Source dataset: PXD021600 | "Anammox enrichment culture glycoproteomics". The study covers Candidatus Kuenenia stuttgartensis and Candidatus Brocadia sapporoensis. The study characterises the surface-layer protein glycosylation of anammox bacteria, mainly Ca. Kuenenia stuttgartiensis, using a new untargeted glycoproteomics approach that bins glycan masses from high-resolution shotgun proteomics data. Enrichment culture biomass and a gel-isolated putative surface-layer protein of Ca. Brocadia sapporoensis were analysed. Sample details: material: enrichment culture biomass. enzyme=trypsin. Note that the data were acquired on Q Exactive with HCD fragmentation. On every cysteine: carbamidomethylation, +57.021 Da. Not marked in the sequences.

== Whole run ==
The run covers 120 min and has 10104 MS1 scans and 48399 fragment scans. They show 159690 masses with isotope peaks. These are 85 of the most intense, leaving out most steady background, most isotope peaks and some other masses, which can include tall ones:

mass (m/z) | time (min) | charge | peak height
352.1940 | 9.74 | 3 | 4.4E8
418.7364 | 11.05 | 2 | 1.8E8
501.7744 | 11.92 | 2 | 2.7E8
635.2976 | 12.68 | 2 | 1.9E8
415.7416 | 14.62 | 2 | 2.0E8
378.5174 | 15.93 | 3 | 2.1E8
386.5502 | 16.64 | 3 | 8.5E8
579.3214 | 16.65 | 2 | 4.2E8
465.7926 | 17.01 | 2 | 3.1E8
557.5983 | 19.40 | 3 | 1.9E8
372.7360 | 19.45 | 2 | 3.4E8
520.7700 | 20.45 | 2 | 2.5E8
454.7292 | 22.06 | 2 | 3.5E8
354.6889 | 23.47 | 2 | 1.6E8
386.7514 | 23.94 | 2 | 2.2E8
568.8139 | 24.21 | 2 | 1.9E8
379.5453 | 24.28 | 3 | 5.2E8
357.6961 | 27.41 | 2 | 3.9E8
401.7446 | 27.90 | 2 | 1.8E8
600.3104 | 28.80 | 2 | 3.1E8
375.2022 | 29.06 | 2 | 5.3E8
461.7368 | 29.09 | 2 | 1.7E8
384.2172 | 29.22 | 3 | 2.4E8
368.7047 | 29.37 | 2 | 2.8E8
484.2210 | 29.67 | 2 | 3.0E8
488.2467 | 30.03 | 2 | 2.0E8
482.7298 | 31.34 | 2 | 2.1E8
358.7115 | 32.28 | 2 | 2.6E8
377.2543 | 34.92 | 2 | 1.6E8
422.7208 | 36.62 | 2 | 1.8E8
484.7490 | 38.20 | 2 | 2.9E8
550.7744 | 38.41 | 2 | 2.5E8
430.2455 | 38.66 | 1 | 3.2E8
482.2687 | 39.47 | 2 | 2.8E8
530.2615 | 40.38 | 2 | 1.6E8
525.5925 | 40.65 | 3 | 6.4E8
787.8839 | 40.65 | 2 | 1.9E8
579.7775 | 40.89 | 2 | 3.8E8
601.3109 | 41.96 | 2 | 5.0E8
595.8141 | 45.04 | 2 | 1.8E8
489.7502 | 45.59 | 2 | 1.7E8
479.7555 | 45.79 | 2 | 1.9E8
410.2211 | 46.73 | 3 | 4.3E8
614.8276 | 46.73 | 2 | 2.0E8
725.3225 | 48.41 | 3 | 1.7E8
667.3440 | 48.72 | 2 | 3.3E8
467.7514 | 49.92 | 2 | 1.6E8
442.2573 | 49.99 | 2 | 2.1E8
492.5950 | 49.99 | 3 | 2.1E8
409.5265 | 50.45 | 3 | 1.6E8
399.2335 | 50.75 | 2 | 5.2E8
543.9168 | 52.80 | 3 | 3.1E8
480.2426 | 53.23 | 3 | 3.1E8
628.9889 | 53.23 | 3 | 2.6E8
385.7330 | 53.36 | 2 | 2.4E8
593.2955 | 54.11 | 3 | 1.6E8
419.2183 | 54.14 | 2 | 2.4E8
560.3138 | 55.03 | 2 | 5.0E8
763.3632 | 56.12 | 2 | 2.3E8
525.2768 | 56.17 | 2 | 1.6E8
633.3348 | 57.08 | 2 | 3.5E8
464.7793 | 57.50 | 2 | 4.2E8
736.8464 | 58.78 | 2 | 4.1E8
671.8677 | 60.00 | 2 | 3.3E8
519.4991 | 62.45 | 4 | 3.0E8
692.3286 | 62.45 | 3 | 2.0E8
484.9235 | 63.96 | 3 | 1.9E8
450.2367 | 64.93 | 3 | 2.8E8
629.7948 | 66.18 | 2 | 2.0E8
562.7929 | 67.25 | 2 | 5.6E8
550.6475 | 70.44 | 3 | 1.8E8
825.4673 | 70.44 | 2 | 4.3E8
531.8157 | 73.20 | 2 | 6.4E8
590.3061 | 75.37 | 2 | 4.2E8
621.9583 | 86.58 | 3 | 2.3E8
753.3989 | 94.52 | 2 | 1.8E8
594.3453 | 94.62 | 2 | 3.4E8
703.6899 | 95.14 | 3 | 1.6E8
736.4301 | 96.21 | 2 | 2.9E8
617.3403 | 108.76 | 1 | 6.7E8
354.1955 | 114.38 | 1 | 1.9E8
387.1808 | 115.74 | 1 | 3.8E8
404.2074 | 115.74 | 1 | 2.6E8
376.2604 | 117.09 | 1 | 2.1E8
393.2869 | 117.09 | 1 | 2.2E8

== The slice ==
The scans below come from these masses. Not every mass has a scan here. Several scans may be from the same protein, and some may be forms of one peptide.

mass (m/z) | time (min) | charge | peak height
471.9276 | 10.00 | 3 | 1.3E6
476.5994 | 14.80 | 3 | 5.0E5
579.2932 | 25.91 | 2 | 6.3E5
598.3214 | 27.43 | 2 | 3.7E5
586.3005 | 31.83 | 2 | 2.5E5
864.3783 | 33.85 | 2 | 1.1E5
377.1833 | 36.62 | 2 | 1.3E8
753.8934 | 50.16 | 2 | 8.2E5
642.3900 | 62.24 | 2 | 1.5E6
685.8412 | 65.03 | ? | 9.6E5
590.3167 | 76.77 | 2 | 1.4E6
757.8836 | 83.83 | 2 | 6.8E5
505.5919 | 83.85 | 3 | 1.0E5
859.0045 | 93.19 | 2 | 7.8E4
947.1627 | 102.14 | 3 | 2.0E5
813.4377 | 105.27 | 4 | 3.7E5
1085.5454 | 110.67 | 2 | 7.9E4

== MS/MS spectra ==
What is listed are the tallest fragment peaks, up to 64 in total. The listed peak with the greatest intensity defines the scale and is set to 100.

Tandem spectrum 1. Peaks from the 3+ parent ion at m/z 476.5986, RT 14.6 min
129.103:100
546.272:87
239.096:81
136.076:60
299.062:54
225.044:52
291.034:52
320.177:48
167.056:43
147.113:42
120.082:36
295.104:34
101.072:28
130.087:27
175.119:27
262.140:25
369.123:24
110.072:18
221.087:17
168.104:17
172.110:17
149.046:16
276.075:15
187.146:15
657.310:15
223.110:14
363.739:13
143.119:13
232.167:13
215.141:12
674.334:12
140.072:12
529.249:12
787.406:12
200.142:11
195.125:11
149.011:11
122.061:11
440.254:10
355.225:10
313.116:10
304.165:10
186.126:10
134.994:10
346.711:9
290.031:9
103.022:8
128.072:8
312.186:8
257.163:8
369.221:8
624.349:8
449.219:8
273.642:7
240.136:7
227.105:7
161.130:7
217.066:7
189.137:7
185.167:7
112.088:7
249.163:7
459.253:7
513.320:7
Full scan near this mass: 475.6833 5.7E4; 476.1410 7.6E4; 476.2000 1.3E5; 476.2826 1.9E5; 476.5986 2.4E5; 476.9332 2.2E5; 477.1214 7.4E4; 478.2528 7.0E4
Marked peaks: y1 +R[Methyl] = 189.14; y2 +M = 320.18; y3 +E = 449.22; y4 +P = 546.27; y4++ = 273.64; y5 +Q = 674.33; y6 +L = 787.41; b2++ +KK = 129.10; b4 +QQ = 513.32; b4++ = 257.16; y1-NH3 = 172.11; y4-NH3 = 529.25; y5-NH3 = 657.31; b5-NH3 = 624.35; b5-H2O++ = 312.19; b6-NH3++ = 369.22; Q immonium = 101.07
Match: KKQQQLQPEMR[Methyl] [80%]; or KKQQQLQPE[Methyl]MR [5%]
Positional isomers that this scan does not fully resolve.

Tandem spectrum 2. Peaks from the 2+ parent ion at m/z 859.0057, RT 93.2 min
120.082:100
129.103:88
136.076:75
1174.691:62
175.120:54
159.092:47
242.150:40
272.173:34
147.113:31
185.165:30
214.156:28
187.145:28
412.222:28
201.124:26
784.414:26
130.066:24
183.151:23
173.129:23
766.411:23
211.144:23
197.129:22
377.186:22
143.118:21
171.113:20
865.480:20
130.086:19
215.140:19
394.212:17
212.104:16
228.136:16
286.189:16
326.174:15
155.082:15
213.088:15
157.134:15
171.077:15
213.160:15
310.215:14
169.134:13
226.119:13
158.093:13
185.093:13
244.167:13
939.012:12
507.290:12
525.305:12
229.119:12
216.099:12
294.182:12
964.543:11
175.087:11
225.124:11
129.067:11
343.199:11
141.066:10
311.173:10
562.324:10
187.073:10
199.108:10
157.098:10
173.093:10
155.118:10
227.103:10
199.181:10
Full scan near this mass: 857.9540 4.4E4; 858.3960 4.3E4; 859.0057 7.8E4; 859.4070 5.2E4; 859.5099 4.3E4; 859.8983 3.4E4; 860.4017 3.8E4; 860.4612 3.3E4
Marked peaks: y1 +K = 147.11; y6 = 562.32; y8 +GF = 766.41; y9 +V = 865.48; y10 +V = 964.54; y12 +PI = 1174.69; b2 +QL = 242.15; b3 +T = 343.20; y1-H2O = 129.10; y1-NH3 = 130.09; y2-NH3 = 201.12; b2-NH3 = 225.12; b3-NH3 = 326.17; b4-H2O = 412.22; b5-H2O = 525.31; a2 = 214.16; int. PIV = 310.22; F immonium = 120.08
Match: QLTSIPIVVGFGVSTAK [99%]

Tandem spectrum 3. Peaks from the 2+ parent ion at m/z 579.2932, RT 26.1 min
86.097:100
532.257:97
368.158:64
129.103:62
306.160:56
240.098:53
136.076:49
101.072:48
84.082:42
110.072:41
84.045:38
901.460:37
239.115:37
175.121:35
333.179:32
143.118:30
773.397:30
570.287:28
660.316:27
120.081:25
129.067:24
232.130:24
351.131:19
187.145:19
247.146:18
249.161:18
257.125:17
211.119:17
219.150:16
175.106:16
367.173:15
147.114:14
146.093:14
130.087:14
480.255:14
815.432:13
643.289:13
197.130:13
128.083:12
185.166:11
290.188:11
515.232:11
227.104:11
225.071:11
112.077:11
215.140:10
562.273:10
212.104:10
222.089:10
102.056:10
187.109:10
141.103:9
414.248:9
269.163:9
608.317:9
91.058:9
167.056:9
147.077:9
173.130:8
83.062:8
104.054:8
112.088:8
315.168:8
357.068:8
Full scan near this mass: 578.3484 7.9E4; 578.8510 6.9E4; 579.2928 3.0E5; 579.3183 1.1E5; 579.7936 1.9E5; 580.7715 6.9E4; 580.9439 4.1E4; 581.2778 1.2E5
Marked peaks: y1 +R = 175.12; y2 +M = 306.16; y4 +PE = 532.26; y5 +Q = 660.32; y6 +L = 773.40; y7 +Q = 901.46; b2 +QQ = 257.13; y4-NH3 = 515.23; y5-NH3 = 643.29; b2-H2O = 239.12; b2-NH3 = 240.10; b3-H2O = 367.17; b3-NH3 = 368.16; b4-H2O = 480.26; b5-H2O = 608.32; a1 = 101.07; precursor-H2O++ = 570.29; int. PE = 227.10; E-H2O immonium = 84.05; L/I immonium = 86.10; E immonium = 102.06; M immonium = 104.05; R-NH3 immonium = 112.09
Match: QQQLQPEMR [99%]

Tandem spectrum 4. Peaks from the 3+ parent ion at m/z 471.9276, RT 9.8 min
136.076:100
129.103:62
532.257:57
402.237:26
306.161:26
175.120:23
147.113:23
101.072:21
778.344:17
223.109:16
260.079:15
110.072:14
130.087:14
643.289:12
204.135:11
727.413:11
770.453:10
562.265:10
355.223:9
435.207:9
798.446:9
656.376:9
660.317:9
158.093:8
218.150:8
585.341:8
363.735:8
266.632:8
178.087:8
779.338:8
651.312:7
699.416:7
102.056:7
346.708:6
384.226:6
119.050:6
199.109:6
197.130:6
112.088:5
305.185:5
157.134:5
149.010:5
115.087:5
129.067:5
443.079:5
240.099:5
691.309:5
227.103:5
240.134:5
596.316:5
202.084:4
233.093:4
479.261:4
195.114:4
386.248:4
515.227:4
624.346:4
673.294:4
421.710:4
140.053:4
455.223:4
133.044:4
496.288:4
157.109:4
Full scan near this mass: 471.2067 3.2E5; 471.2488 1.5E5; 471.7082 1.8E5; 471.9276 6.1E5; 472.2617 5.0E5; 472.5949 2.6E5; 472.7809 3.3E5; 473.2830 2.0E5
Relative to scan 3, this peptide measures about 256.19 Da heavier. Recurring here: scan 3's y1, y2, y4 and y5.
Marked peaks: y1 +R = 175.12; y2 +M = 306.16; y3 +E = 435.21; y4 +P = 532.26; y4++ = 266.63; y5 +Q = 660.32; b2++ +KK = 129.10; y1-H2O = 157.11; y1-NH3 = 158.09; y4-NH3 = 515.23; y5-NH3 = 643.29; b4-NH3 = 496.29; b5-NH3 = 624.35; Q immonium = 101.07; E immonium = 102.06; R-NH3 immonium = 112.09
Match: KKQQQLQPEMR [99%]

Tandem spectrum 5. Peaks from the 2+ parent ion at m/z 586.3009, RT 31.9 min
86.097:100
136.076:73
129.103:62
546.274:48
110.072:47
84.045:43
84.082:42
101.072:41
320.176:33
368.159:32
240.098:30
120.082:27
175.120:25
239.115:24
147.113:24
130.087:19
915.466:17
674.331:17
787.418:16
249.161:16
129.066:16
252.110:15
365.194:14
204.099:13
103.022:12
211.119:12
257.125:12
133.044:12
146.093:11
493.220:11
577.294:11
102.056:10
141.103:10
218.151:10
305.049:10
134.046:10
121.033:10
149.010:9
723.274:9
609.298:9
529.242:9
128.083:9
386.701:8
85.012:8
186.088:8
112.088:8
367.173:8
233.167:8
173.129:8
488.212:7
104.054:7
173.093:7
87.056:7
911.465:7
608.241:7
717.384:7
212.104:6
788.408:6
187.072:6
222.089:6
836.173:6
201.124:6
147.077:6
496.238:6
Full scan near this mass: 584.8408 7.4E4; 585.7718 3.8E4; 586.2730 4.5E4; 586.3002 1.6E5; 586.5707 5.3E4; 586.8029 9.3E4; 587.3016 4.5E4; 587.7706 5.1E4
Compared with scan 3, this peptide measures about 14.02 Da heavier. Shared peaks include that scan's b2 and y1. Shifted by that mass: scan 3's y4 to 546.27, y5 to 674.33, y6 to 787.42, y7 to 915.47.
Marked peaks: y1 +R = 175.12; y4 +PE[Methyl]M = 546.27; y5 +Q = 674.33; y6 +L = 787.42; y7 +Q = 915.47; b2 +QQ = 257.13; y4-NH3 = 529.24; b2-H2O = 239.12; b2-NH3 = 240.10; b3-H2O = 367.17; b3-NH3 = 368.16; b5-NH3 = 609.30; a1 = 101.07; precursor-H2O++ = 577.29; Q-NH3 immonium = 84.05; L/I immonium = 86.10; M immonium = 104.05; R-NH3 immonium = 112.09
Match: QQQLQPE[Methyl]MR [70%]; or QQQLQPEMR[Methyl] [5%]
Positional isomers that this scan does not fully resolve.

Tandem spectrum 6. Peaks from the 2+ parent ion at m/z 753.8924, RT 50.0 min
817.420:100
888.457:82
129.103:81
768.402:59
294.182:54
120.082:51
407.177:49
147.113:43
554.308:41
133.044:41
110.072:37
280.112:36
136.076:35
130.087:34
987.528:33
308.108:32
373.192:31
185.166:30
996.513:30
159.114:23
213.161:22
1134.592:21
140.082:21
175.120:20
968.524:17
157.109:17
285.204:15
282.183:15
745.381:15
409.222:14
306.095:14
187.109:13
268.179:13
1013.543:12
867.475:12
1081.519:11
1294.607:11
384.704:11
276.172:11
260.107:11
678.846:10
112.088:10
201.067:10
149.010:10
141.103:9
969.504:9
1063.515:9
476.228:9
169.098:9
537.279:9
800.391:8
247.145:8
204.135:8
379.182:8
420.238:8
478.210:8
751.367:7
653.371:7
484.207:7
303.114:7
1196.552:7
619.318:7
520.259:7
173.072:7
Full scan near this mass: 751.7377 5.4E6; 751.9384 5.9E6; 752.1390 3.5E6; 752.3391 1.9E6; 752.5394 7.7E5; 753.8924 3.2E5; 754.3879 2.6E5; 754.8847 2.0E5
Marked peaks: y1 +R = 175.12; y7 = 817.42; y9 +VA = 987.53; y10 +F = 1134.59; y11 +C = 1294.61; b2 +IV = 213.16; b3 +C = 373.19; b4 +F = 520.26; b5 +V = 619.32; b8 +APT = 888.46; y1-H2O = 157.11; y7-NH3 = 800.39; y9-H2O = 969.50; a2 = 185.17; precursor-NH3++ = 745.38; int. VCF = 407.18; int. CFVA = 478.21; R-NH3 immonium = 112.09; F immonium = 120.08; C(cam) immonium = 133.04
Match: IVCFVAPTTTNQR [99%]

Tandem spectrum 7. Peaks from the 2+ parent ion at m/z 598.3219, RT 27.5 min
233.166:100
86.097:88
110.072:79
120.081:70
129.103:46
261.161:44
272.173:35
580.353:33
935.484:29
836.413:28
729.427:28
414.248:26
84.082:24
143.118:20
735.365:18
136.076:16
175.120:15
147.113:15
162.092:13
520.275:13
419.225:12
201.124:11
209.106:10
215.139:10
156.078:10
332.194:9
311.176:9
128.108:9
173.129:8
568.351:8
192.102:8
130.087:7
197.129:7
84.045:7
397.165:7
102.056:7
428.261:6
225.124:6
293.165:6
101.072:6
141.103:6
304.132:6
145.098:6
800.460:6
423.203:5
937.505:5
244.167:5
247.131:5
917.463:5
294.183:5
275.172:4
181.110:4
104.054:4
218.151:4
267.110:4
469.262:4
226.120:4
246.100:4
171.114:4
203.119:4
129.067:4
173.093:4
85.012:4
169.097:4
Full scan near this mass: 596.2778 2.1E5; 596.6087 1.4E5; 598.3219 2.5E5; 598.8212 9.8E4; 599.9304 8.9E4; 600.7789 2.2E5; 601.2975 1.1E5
Marked peaks: y1 +K = 147.11; y2 +A = 218.15; y3 +G = 275.17; y4 +G = 332.19; y5 +S = 419.23; y6 +T = 520.28; y8 +SQ = 735.37; y9 +T = 836.41; y10 +V = 935.48; b2 +FI = 261.16; y1-H2O = 129.10; y1-NH3 = 130.09; y2-NH3 = 201.12; a2 = 233.17; int. GA = 129.07; Q-NH3 immonium = 84.05; K-NH3 immonium = 84.08; L/I immonium = 86.10; Q immonium = 101.07; F immonium = 120.08
Match: FIVTSQTSGGAK [99%]

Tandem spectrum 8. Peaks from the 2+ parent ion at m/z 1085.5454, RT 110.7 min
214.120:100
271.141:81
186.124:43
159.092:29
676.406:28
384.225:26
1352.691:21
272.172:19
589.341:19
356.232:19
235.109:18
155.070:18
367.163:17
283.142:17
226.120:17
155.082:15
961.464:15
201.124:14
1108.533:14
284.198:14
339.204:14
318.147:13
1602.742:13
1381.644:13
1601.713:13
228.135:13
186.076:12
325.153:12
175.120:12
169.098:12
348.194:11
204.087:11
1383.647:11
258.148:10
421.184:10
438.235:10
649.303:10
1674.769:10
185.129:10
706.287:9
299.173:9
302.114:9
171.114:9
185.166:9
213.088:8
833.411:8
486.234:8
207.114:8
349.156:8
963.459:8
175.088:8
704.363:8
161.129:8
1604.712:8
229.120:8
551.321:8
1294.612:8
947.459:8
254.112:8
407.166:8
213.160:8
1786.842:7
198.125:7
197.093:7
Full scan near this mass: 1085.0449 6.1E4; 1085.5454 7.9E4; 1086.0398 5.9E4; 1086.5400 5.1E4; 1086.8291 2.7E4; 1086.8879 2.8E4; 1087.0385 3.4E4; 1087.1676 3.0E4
Marked peaks: nothing assigned
Match: no confident match

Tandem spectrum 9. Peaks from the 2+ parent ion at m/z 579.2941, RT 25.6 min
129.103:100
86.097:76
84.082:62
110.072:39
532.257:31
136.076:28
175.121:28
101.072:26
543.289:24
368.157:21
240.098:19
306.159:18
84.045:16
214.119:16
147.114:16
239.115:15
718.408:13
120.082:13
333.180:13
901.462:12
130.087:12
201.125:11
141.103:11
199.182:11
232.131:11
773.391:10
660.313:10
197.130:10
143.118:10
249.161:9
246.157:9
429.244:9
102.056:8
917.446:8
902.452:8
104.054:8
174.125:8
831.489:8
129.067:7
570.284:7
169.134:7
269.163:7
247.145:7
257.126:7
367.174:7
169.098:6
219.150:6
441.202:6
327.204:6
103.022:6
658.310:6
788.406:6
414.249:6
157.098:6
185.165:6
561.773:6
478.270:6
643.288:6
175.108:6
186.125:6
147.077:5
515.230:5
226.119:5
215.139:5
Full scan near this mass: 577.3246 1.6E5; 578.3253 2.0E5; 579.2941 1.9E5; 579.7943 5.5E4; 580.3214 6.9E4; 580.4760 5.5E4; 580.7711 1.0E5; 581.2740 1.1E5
Same precursor as scan 3 and at about the same time. Recurring here: that scan's b2, y1, y2, y4, y5, y6 and y7.
Marked peaks: y1 +R = 175.12; y2 +M = 306.16; y4 +PE = 532.26; y5 +Q = 660.31; y6 +L = 773.39; y7 +Q = 901.46; b2 +QQ = 257.13; y4-NH3 = 515.23; y5-NH3 = 643.29; b2-H2O = 239.12; b2-NH3 = 240.10; b3-H2O = 367.17; b3-NH3 = 368.16; a1 = 101.07; precursor-H2O++ = 570.28; E-H2O immonium = 84.05; L/I immonium = 86.10; E immonium = 102.06; M immonium = 104.05
Match: QQQLQPEMR [99%]

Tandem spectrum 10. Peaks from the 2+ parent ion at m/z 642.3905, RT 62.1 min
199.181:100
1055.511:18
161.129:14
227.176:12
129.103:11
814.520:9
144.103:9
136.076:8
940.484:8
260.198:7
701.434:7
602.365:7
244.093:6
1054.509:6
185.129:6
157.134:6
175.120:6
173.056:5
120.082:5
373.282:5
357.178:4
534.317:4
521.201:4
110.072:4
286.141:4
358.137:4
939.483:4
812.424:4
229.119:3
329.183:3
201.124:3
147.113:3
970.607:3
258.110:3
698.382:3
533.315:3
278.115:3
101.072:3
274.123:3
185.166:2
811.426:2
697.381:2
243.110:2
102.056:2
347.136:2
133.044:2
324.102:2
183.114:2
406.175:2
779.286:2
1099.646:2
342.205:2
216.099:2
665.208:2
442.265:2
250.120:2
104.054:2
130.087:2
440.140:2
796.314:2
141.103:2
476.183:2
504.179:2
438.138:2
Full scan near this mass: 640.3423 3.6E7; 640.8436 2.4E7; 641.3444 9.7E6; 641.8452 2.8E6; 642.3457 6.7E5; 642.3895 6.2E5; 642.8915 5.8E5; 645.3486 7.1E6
Marked peaks: y1 +R = 175.12; y6 = 602.37; y7 +V = 701.43; y8 +I = 814.52; y10 +GV = 970.61; y11 +E = 1099.65; b2 +IA = 185.13; a2 = 157.13; E immonium = 102.06
Match: IAEGVIVGSAIVR [90%]

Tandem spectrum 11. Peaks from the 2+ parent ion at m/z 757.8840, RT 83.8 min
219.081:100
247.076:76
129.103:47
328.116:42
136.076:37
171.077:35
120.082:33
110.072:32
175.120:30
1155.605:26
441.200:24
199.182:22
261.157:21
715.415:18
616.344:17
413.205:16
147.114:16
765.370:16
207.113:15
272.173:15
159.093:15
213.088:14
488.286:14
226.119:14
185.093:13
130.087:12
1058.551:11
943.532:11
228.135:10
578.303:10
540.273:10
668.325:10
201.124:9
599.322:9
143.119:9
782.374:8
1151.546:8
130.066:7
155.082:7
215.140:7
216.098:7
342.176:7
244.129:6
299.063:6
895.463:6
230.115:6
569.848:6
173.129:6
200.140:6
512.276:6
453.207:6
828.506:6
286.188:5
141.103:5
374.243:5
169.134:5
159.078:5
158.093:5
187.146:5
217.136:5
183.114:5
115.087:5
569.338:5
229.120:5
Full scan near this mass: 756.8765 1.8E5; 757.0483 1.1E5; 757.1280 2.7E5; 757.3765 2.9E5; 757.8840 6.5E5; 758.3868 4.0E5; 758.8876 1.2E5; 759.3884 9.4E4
Marked peaks: y1 +K = 147.11; y2 +N = 261.16; y3 +I = 374.24; y4 +N = 488.29; y5 +Q = 616.34; y6 +V = 715.42; y7 +I = 828.51; y8 +D = 943.53; y9 +D = 1058.55; y10 +P = 1155.61; y10++ = 578.30; b2 +DM = 247.08; y1-H2O = 129.10; y1-NH3 = 130.09; y2-NH3 = 244.13; y5-NH3 = 599.32; a2 = 219.08; int. PDD = 328.12; int. VQN = 342.18; int. LPDD = 441.20; int. PDDIV = 540.27; int. PDDIVQ = 668.33
Match: DMLPDDIVQNINK [99%]

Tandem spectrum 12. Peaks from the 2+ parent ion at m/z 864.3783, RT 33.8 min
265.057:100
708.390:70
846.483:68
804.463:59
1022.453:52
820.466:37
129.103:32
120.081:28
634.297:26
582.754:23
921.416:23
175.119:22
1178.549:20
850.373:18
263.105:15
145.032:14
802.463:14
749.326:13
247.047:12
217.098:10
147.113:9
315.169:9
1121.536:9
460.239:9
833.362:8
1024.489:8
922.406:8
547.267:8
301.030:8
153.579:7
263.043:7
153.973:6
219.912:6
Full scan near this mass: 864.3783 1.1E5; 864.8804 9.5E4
Marked peaks: y1 +R = 175.12; y4 +GNN = 460.24; y5 +S = 547.27; y6 +S = 634.30; y7 +D = 749.33; y8 +T = 850.37; y9 +A = 921.42; y10 +T = 1022.45; y11 +V = 1121.54; y12 +G = 1178.55; b2 +FD = 263.11; y8-NH3 = 833.36; int. GTGV = 315.17; F immonium = 120.08
Match: FDEGTGVTATDSSGNNR [99%]

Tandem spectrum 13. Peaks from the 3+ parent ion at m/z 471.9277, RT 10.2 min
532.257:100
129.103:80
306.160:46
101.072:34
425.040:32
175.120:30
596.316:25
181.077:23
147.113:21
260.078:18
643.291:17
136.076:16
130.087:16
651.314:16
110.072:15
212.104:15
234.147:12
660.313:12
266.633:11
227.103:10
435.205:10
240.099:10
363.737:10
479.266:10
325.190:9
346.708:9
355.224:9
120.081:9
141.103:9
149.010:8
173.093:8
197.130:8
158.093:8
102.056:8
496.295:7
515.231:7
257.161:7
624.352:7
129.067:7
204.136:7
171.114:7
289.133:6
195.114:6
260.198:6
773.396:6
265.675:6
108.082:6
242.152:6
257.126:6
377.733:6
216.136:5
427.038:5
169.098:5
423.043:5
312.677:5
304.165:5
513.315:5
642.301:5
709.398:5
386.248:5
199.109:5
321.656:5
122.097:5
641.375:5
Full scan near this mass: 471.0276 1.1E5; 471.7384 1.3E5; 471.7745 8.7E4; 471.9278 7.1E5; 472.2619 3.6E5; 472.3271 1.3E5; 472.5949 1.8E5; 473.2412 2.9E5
The same precursor as scan 4 and at about the same time. Recurring here: that scan's b2++, y1, y2, y3, y4, y4++ and y5.
Marked peaks: y1 +R = 175.12; y2 +M = 306.16; y3 +E = 435.21; y4 +P = 532.26; y4++ = 266.63; y5 +Q = 660.31; y6 +L = 773.40; b2++ +KK = 129.10; b4 +QQ = 513.32; b4++ = 257.16; b5 +Q = 641.38; b6++ +L = 377.73; y1-NH3 = 158.09; y2-NH3 = 289.13; y4-NH3 = 515.23; y5-H2O = 642.30; y5-NH3 = 643.29; y5-H2O++ = 321.66; b4-NH3 = 496.30; b5-NH3 = 624.35; b5-NH3++ = 312.68; int. PE-CO = 199.11; int. PE = 227.10; int. QL = 242.15; int. QQ = 257.13; Q immonium = 101.07; E immonium = 102.06
Match: KKQQQLQPEMR [99%]

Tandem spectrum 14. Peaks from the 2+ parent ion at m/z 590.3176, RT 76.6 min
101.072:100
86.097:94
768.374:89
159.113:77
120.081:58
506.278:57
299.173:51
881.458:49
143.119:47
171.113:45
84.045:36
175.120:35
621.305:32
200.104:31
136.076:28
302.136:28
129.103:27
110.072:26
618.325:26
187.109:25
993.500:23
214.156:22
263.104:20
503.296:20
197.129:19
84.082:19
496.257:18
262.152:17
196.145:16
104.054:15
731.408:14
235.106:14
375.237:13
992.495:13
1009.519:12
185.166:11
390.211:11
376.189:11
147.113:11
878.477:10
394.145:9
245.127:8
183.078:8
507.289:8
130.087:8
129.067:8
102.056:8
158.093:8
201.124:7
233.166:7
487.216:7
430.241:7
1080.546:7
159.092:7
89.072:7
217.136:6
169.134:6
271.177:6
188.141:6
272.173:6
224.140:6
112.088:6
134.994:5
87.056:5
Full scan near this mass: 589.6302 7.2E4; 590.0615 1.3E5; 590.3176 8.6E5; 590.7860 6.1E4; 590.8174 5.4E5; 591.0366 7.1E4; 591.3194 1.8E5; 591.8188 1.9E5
Marked peaks: y1 +R = 175.12; y2 +S = 262.15; y3 +I = 375.24; y4 +M = 506.28; y5 +D = 621.31; y6 +F = 768.37; y7 +I = 881.46; y8 +Q = 1009.52; y9 +A = 1080.55; b2 +VA = 171.11; b3 +Q = 299.17; y1-NH3 = 158.09; y2-NH3 = 245.13; y8-NH3 = 992.50; y8-H2O++ = 496.26; a2 = 143.12; a3 = 271.18; int. AQ = 200.10; int. IS = 201.12; int. FD = 263.10; int. IFD = 376.19; int. FDM = 394.15; Q-NH3 immonium = 84.05; L/I immonium = 86.10; Q immonium = 101.07; M immonium = 104.05; R-NH3 immonium = 112.09; F immonium = 120.08
Match: VAQIFDMISR [99%]

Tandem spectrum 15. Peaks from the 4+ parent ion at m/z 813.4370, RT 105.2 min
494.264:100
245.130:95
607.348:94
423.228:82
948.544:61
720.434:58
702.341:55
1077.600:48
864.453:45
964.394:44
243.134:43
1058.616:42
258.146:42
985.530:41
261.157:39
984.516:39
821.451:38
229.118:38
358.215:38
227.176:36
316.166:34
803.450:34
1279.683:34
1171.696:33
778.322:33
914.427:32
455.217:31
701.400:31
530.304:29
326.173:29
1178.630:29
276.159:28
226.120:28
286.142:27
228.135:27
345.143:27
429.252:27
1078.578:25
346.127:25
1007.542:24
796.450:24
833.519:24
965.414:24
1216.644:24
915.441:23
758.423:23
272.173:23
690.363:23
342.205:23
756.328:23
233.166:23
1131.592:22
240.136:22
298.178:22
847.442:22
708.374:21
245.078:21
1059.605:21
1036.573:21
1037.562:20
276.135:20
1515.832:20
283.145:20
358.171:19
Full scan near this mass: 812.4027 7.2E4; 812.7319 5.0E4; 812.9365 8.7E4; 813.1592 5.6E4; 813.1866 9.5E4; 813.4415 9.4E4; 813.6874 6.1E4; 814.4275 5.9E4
Marked peaks: y2 +EK = 276.16; y3 +F = 423.23; y4 +A = 494.26; y5 +L = 607.35; y6 +I = 720.43; y7 +L = 833.52; y8 +D = 948.54; y9 +E = 1077.60; y10 +T = 1178.63; y11 +T = 1279.68; b6 = 701.40; b9 +IPF = 1058.62; b10 +I = 1171.70; b14 = 1515.83; b14++ = 758.42; b16++ +PD = 864.45; b18++ +IE = 985.53; y2-H2O = 258.15; y9-H2O++ = 530.30; b6-H2O++ = 342.21; int. PAF = 316.17; int. PDI = 326.17; int. TAGD = 345.14; int. TED = 346.13; int. FIP = 358.22; int. PAFI = 429.25; int. PDIE = 455.22
Match: KKEPAFIPFITAGDPDIETTEDLILAFEK selected as M+2 [99%]

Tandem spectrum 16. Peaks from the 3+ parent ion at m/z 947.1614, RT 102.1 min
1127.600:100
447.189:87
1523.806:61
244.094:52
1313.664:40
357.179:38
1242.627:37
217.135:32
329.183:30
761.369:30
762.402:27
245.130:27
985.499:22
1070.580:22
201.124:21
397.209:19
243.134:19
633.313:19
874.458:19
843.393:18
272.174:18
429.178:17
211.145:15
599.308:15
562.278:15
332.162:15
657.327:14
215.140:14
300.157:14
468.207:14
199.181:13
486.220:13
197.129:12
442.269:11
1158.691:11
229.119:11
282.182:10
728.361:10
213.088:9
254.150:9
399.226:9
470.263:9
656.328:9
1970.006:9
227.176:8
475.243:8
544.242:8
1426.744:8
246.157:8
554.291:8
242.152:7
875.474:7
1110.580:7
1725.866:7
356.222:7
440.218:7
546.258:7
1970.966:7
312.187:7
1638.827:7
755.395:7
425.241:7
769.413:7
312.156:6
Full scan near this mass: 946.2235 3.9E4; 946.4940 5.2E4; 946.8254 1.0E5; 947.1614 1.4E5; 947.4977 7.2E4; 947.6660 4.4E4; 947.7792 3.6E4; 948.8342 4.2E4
Marked peaks: y3 +YHR = 475.24; y4 +S = 562.28; y5 +A = 633.31; y6 +Q = 761.37; y7 +I = 874.46; y9 +PV = 1070.58; y10 +G = 1127.60; y11 +D = 1242.63; y12 +A = 1313.66; y13 +I = 1426.74; y14 +P = 1523.81; y14++ = 762.40; y15 +D = 1638.83; y16 +S = 1725.87; y18++ +PF = 985.50; b3 +GAD = 244.09; b4 +I = 357.18; b5 +I = 470.26; b6 +E = 599.31; b8 +LG = 769.41; y10-NH3 = 1110.58; a4 = 329.18; a5 = 442.27; int. VP = 197.13; int. II-CO = 199.18; int. DI-CO = 201.12; int. PI = 211.15; int. DP = 213.09; int. IE-CO = 215.14; int. PF-CO = 217.14; int. II = 227.18; int. DI = 229.12; int. IQ = 242.15; int. IE = 243.13; int. PF = 245.13; int. GVP = 254.15; int. PIA = 282.18; int. ADI = 300.16; int. PFS = 332.16; int. IIE = 356.22; int. DPIA = 397.21; int. ELGV = 399.23; int. PFSD = 447.19; int. PFSDP = 544.24; int. PFSDPI = 657.33
Match: GADIIELGVPFSDPIADGPVIQASYHR selected as M+2 [99%]

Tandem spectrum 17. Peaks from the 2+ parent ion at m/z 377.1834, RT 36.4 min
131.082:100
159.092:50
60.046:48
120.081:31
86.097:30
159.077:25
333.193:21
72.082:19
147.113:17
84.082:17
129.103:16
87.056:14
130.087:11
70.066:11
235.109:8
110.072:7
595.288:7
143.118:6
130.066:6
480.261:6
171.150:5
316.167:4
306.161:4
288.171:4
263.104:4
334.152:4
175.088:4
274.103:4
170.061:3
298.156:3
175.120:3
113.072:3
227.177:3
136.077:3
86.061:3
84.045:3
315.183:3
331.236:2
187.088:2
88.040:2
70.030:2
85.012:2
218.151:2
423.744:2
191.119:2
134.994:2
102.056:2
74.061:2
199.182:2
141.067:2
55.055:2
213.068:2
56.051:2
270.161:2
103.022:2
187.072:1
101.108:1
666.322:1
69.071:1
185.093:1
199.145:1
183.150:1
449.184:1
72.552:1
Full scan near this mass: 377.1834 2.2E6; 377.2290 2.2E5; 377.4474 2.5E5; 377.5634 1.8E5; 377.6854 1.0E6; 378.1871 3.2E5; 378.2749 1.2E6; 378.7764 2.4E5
Marked peaks: nothing assigned
Match: no reliable match

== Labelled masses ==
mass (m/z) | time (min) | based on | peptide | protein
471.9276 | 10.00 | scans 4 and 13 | KKQQQLQPEMR | Hsp2
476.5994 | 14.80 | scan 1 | KKQQQLQPEMR[Methyl] (site uncertain) | Hsp2
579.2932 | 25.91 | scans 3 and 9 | QQQLQPEMR | Hsp2
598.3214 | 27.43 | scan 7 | FIVTSQTSGGAK | LamG-like jellyroll fold domain-containing protein (A0A6G7GU28)
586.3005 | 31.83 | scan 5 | QQQLQPE[Methyl]MR (uncertain) | Hsp2, if the peptide is right
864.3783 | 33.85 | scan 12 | FDEGTGVTATDSSGNNR | LamG-like jellyroll fold domain-containing protein (A0A6G7GU28)
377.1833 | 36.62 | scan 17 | unlabelled | -
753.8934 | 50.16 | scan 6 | IVCFVAPTTTNQR | trpA
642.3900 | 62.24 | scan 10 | IAEGVIVGSAIVR | trpA
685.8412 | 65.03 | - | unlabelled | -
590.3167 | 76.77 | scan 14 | VAQIFDMISR | trpA
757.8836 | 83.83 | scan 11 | DMLPDDIVQNINK | trpA
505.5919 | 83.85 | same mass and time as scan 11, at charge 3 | DMLPDDIVQNINK | trpA
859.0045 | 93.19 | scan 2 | QLTSIPIVVGFGVSTAK | trpA
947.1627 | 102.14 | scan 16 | GADIIELGVPFSDPIADGPVIQASYHR selected as M+2 | trpA
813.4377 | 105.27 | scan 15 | KKEPAFIPFITAGDPDIETTEDLILAFEK selected as M+2 | trpA
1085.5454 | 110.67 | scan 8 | unlabelled | -

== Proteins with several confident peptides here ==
- Scans 1, 3, 4, 9 and 13: 2 peptides of Similar to second small heat shock protein (Hsp2, Q1Q6Q3, Kuenenia stuttgartiensis). These scans cover residues 12-22 of its 168 residues. Scan 5 may belong here too.
- Scans 2, 6, 10, 11, 14, 15 and 16: 7 peptides of Tryptophan synthase alpha chain (trpA, Q1PX46, Kuenenia stuttgartiensis). These scans cover residues 17-45, 47-73, 81-90, 152-164, 189-201, 204-220 and 228-240 of its 280 residues.
- Scans 7 and 12: 2 peptides of LamG-like jellyroll fold domain-containing protein (KsCSTR_34440, A0A6G7GU28, Kuenenia stuttgartiensis). These scans cover residues 55-71 and 155-166 of its 1581 residues.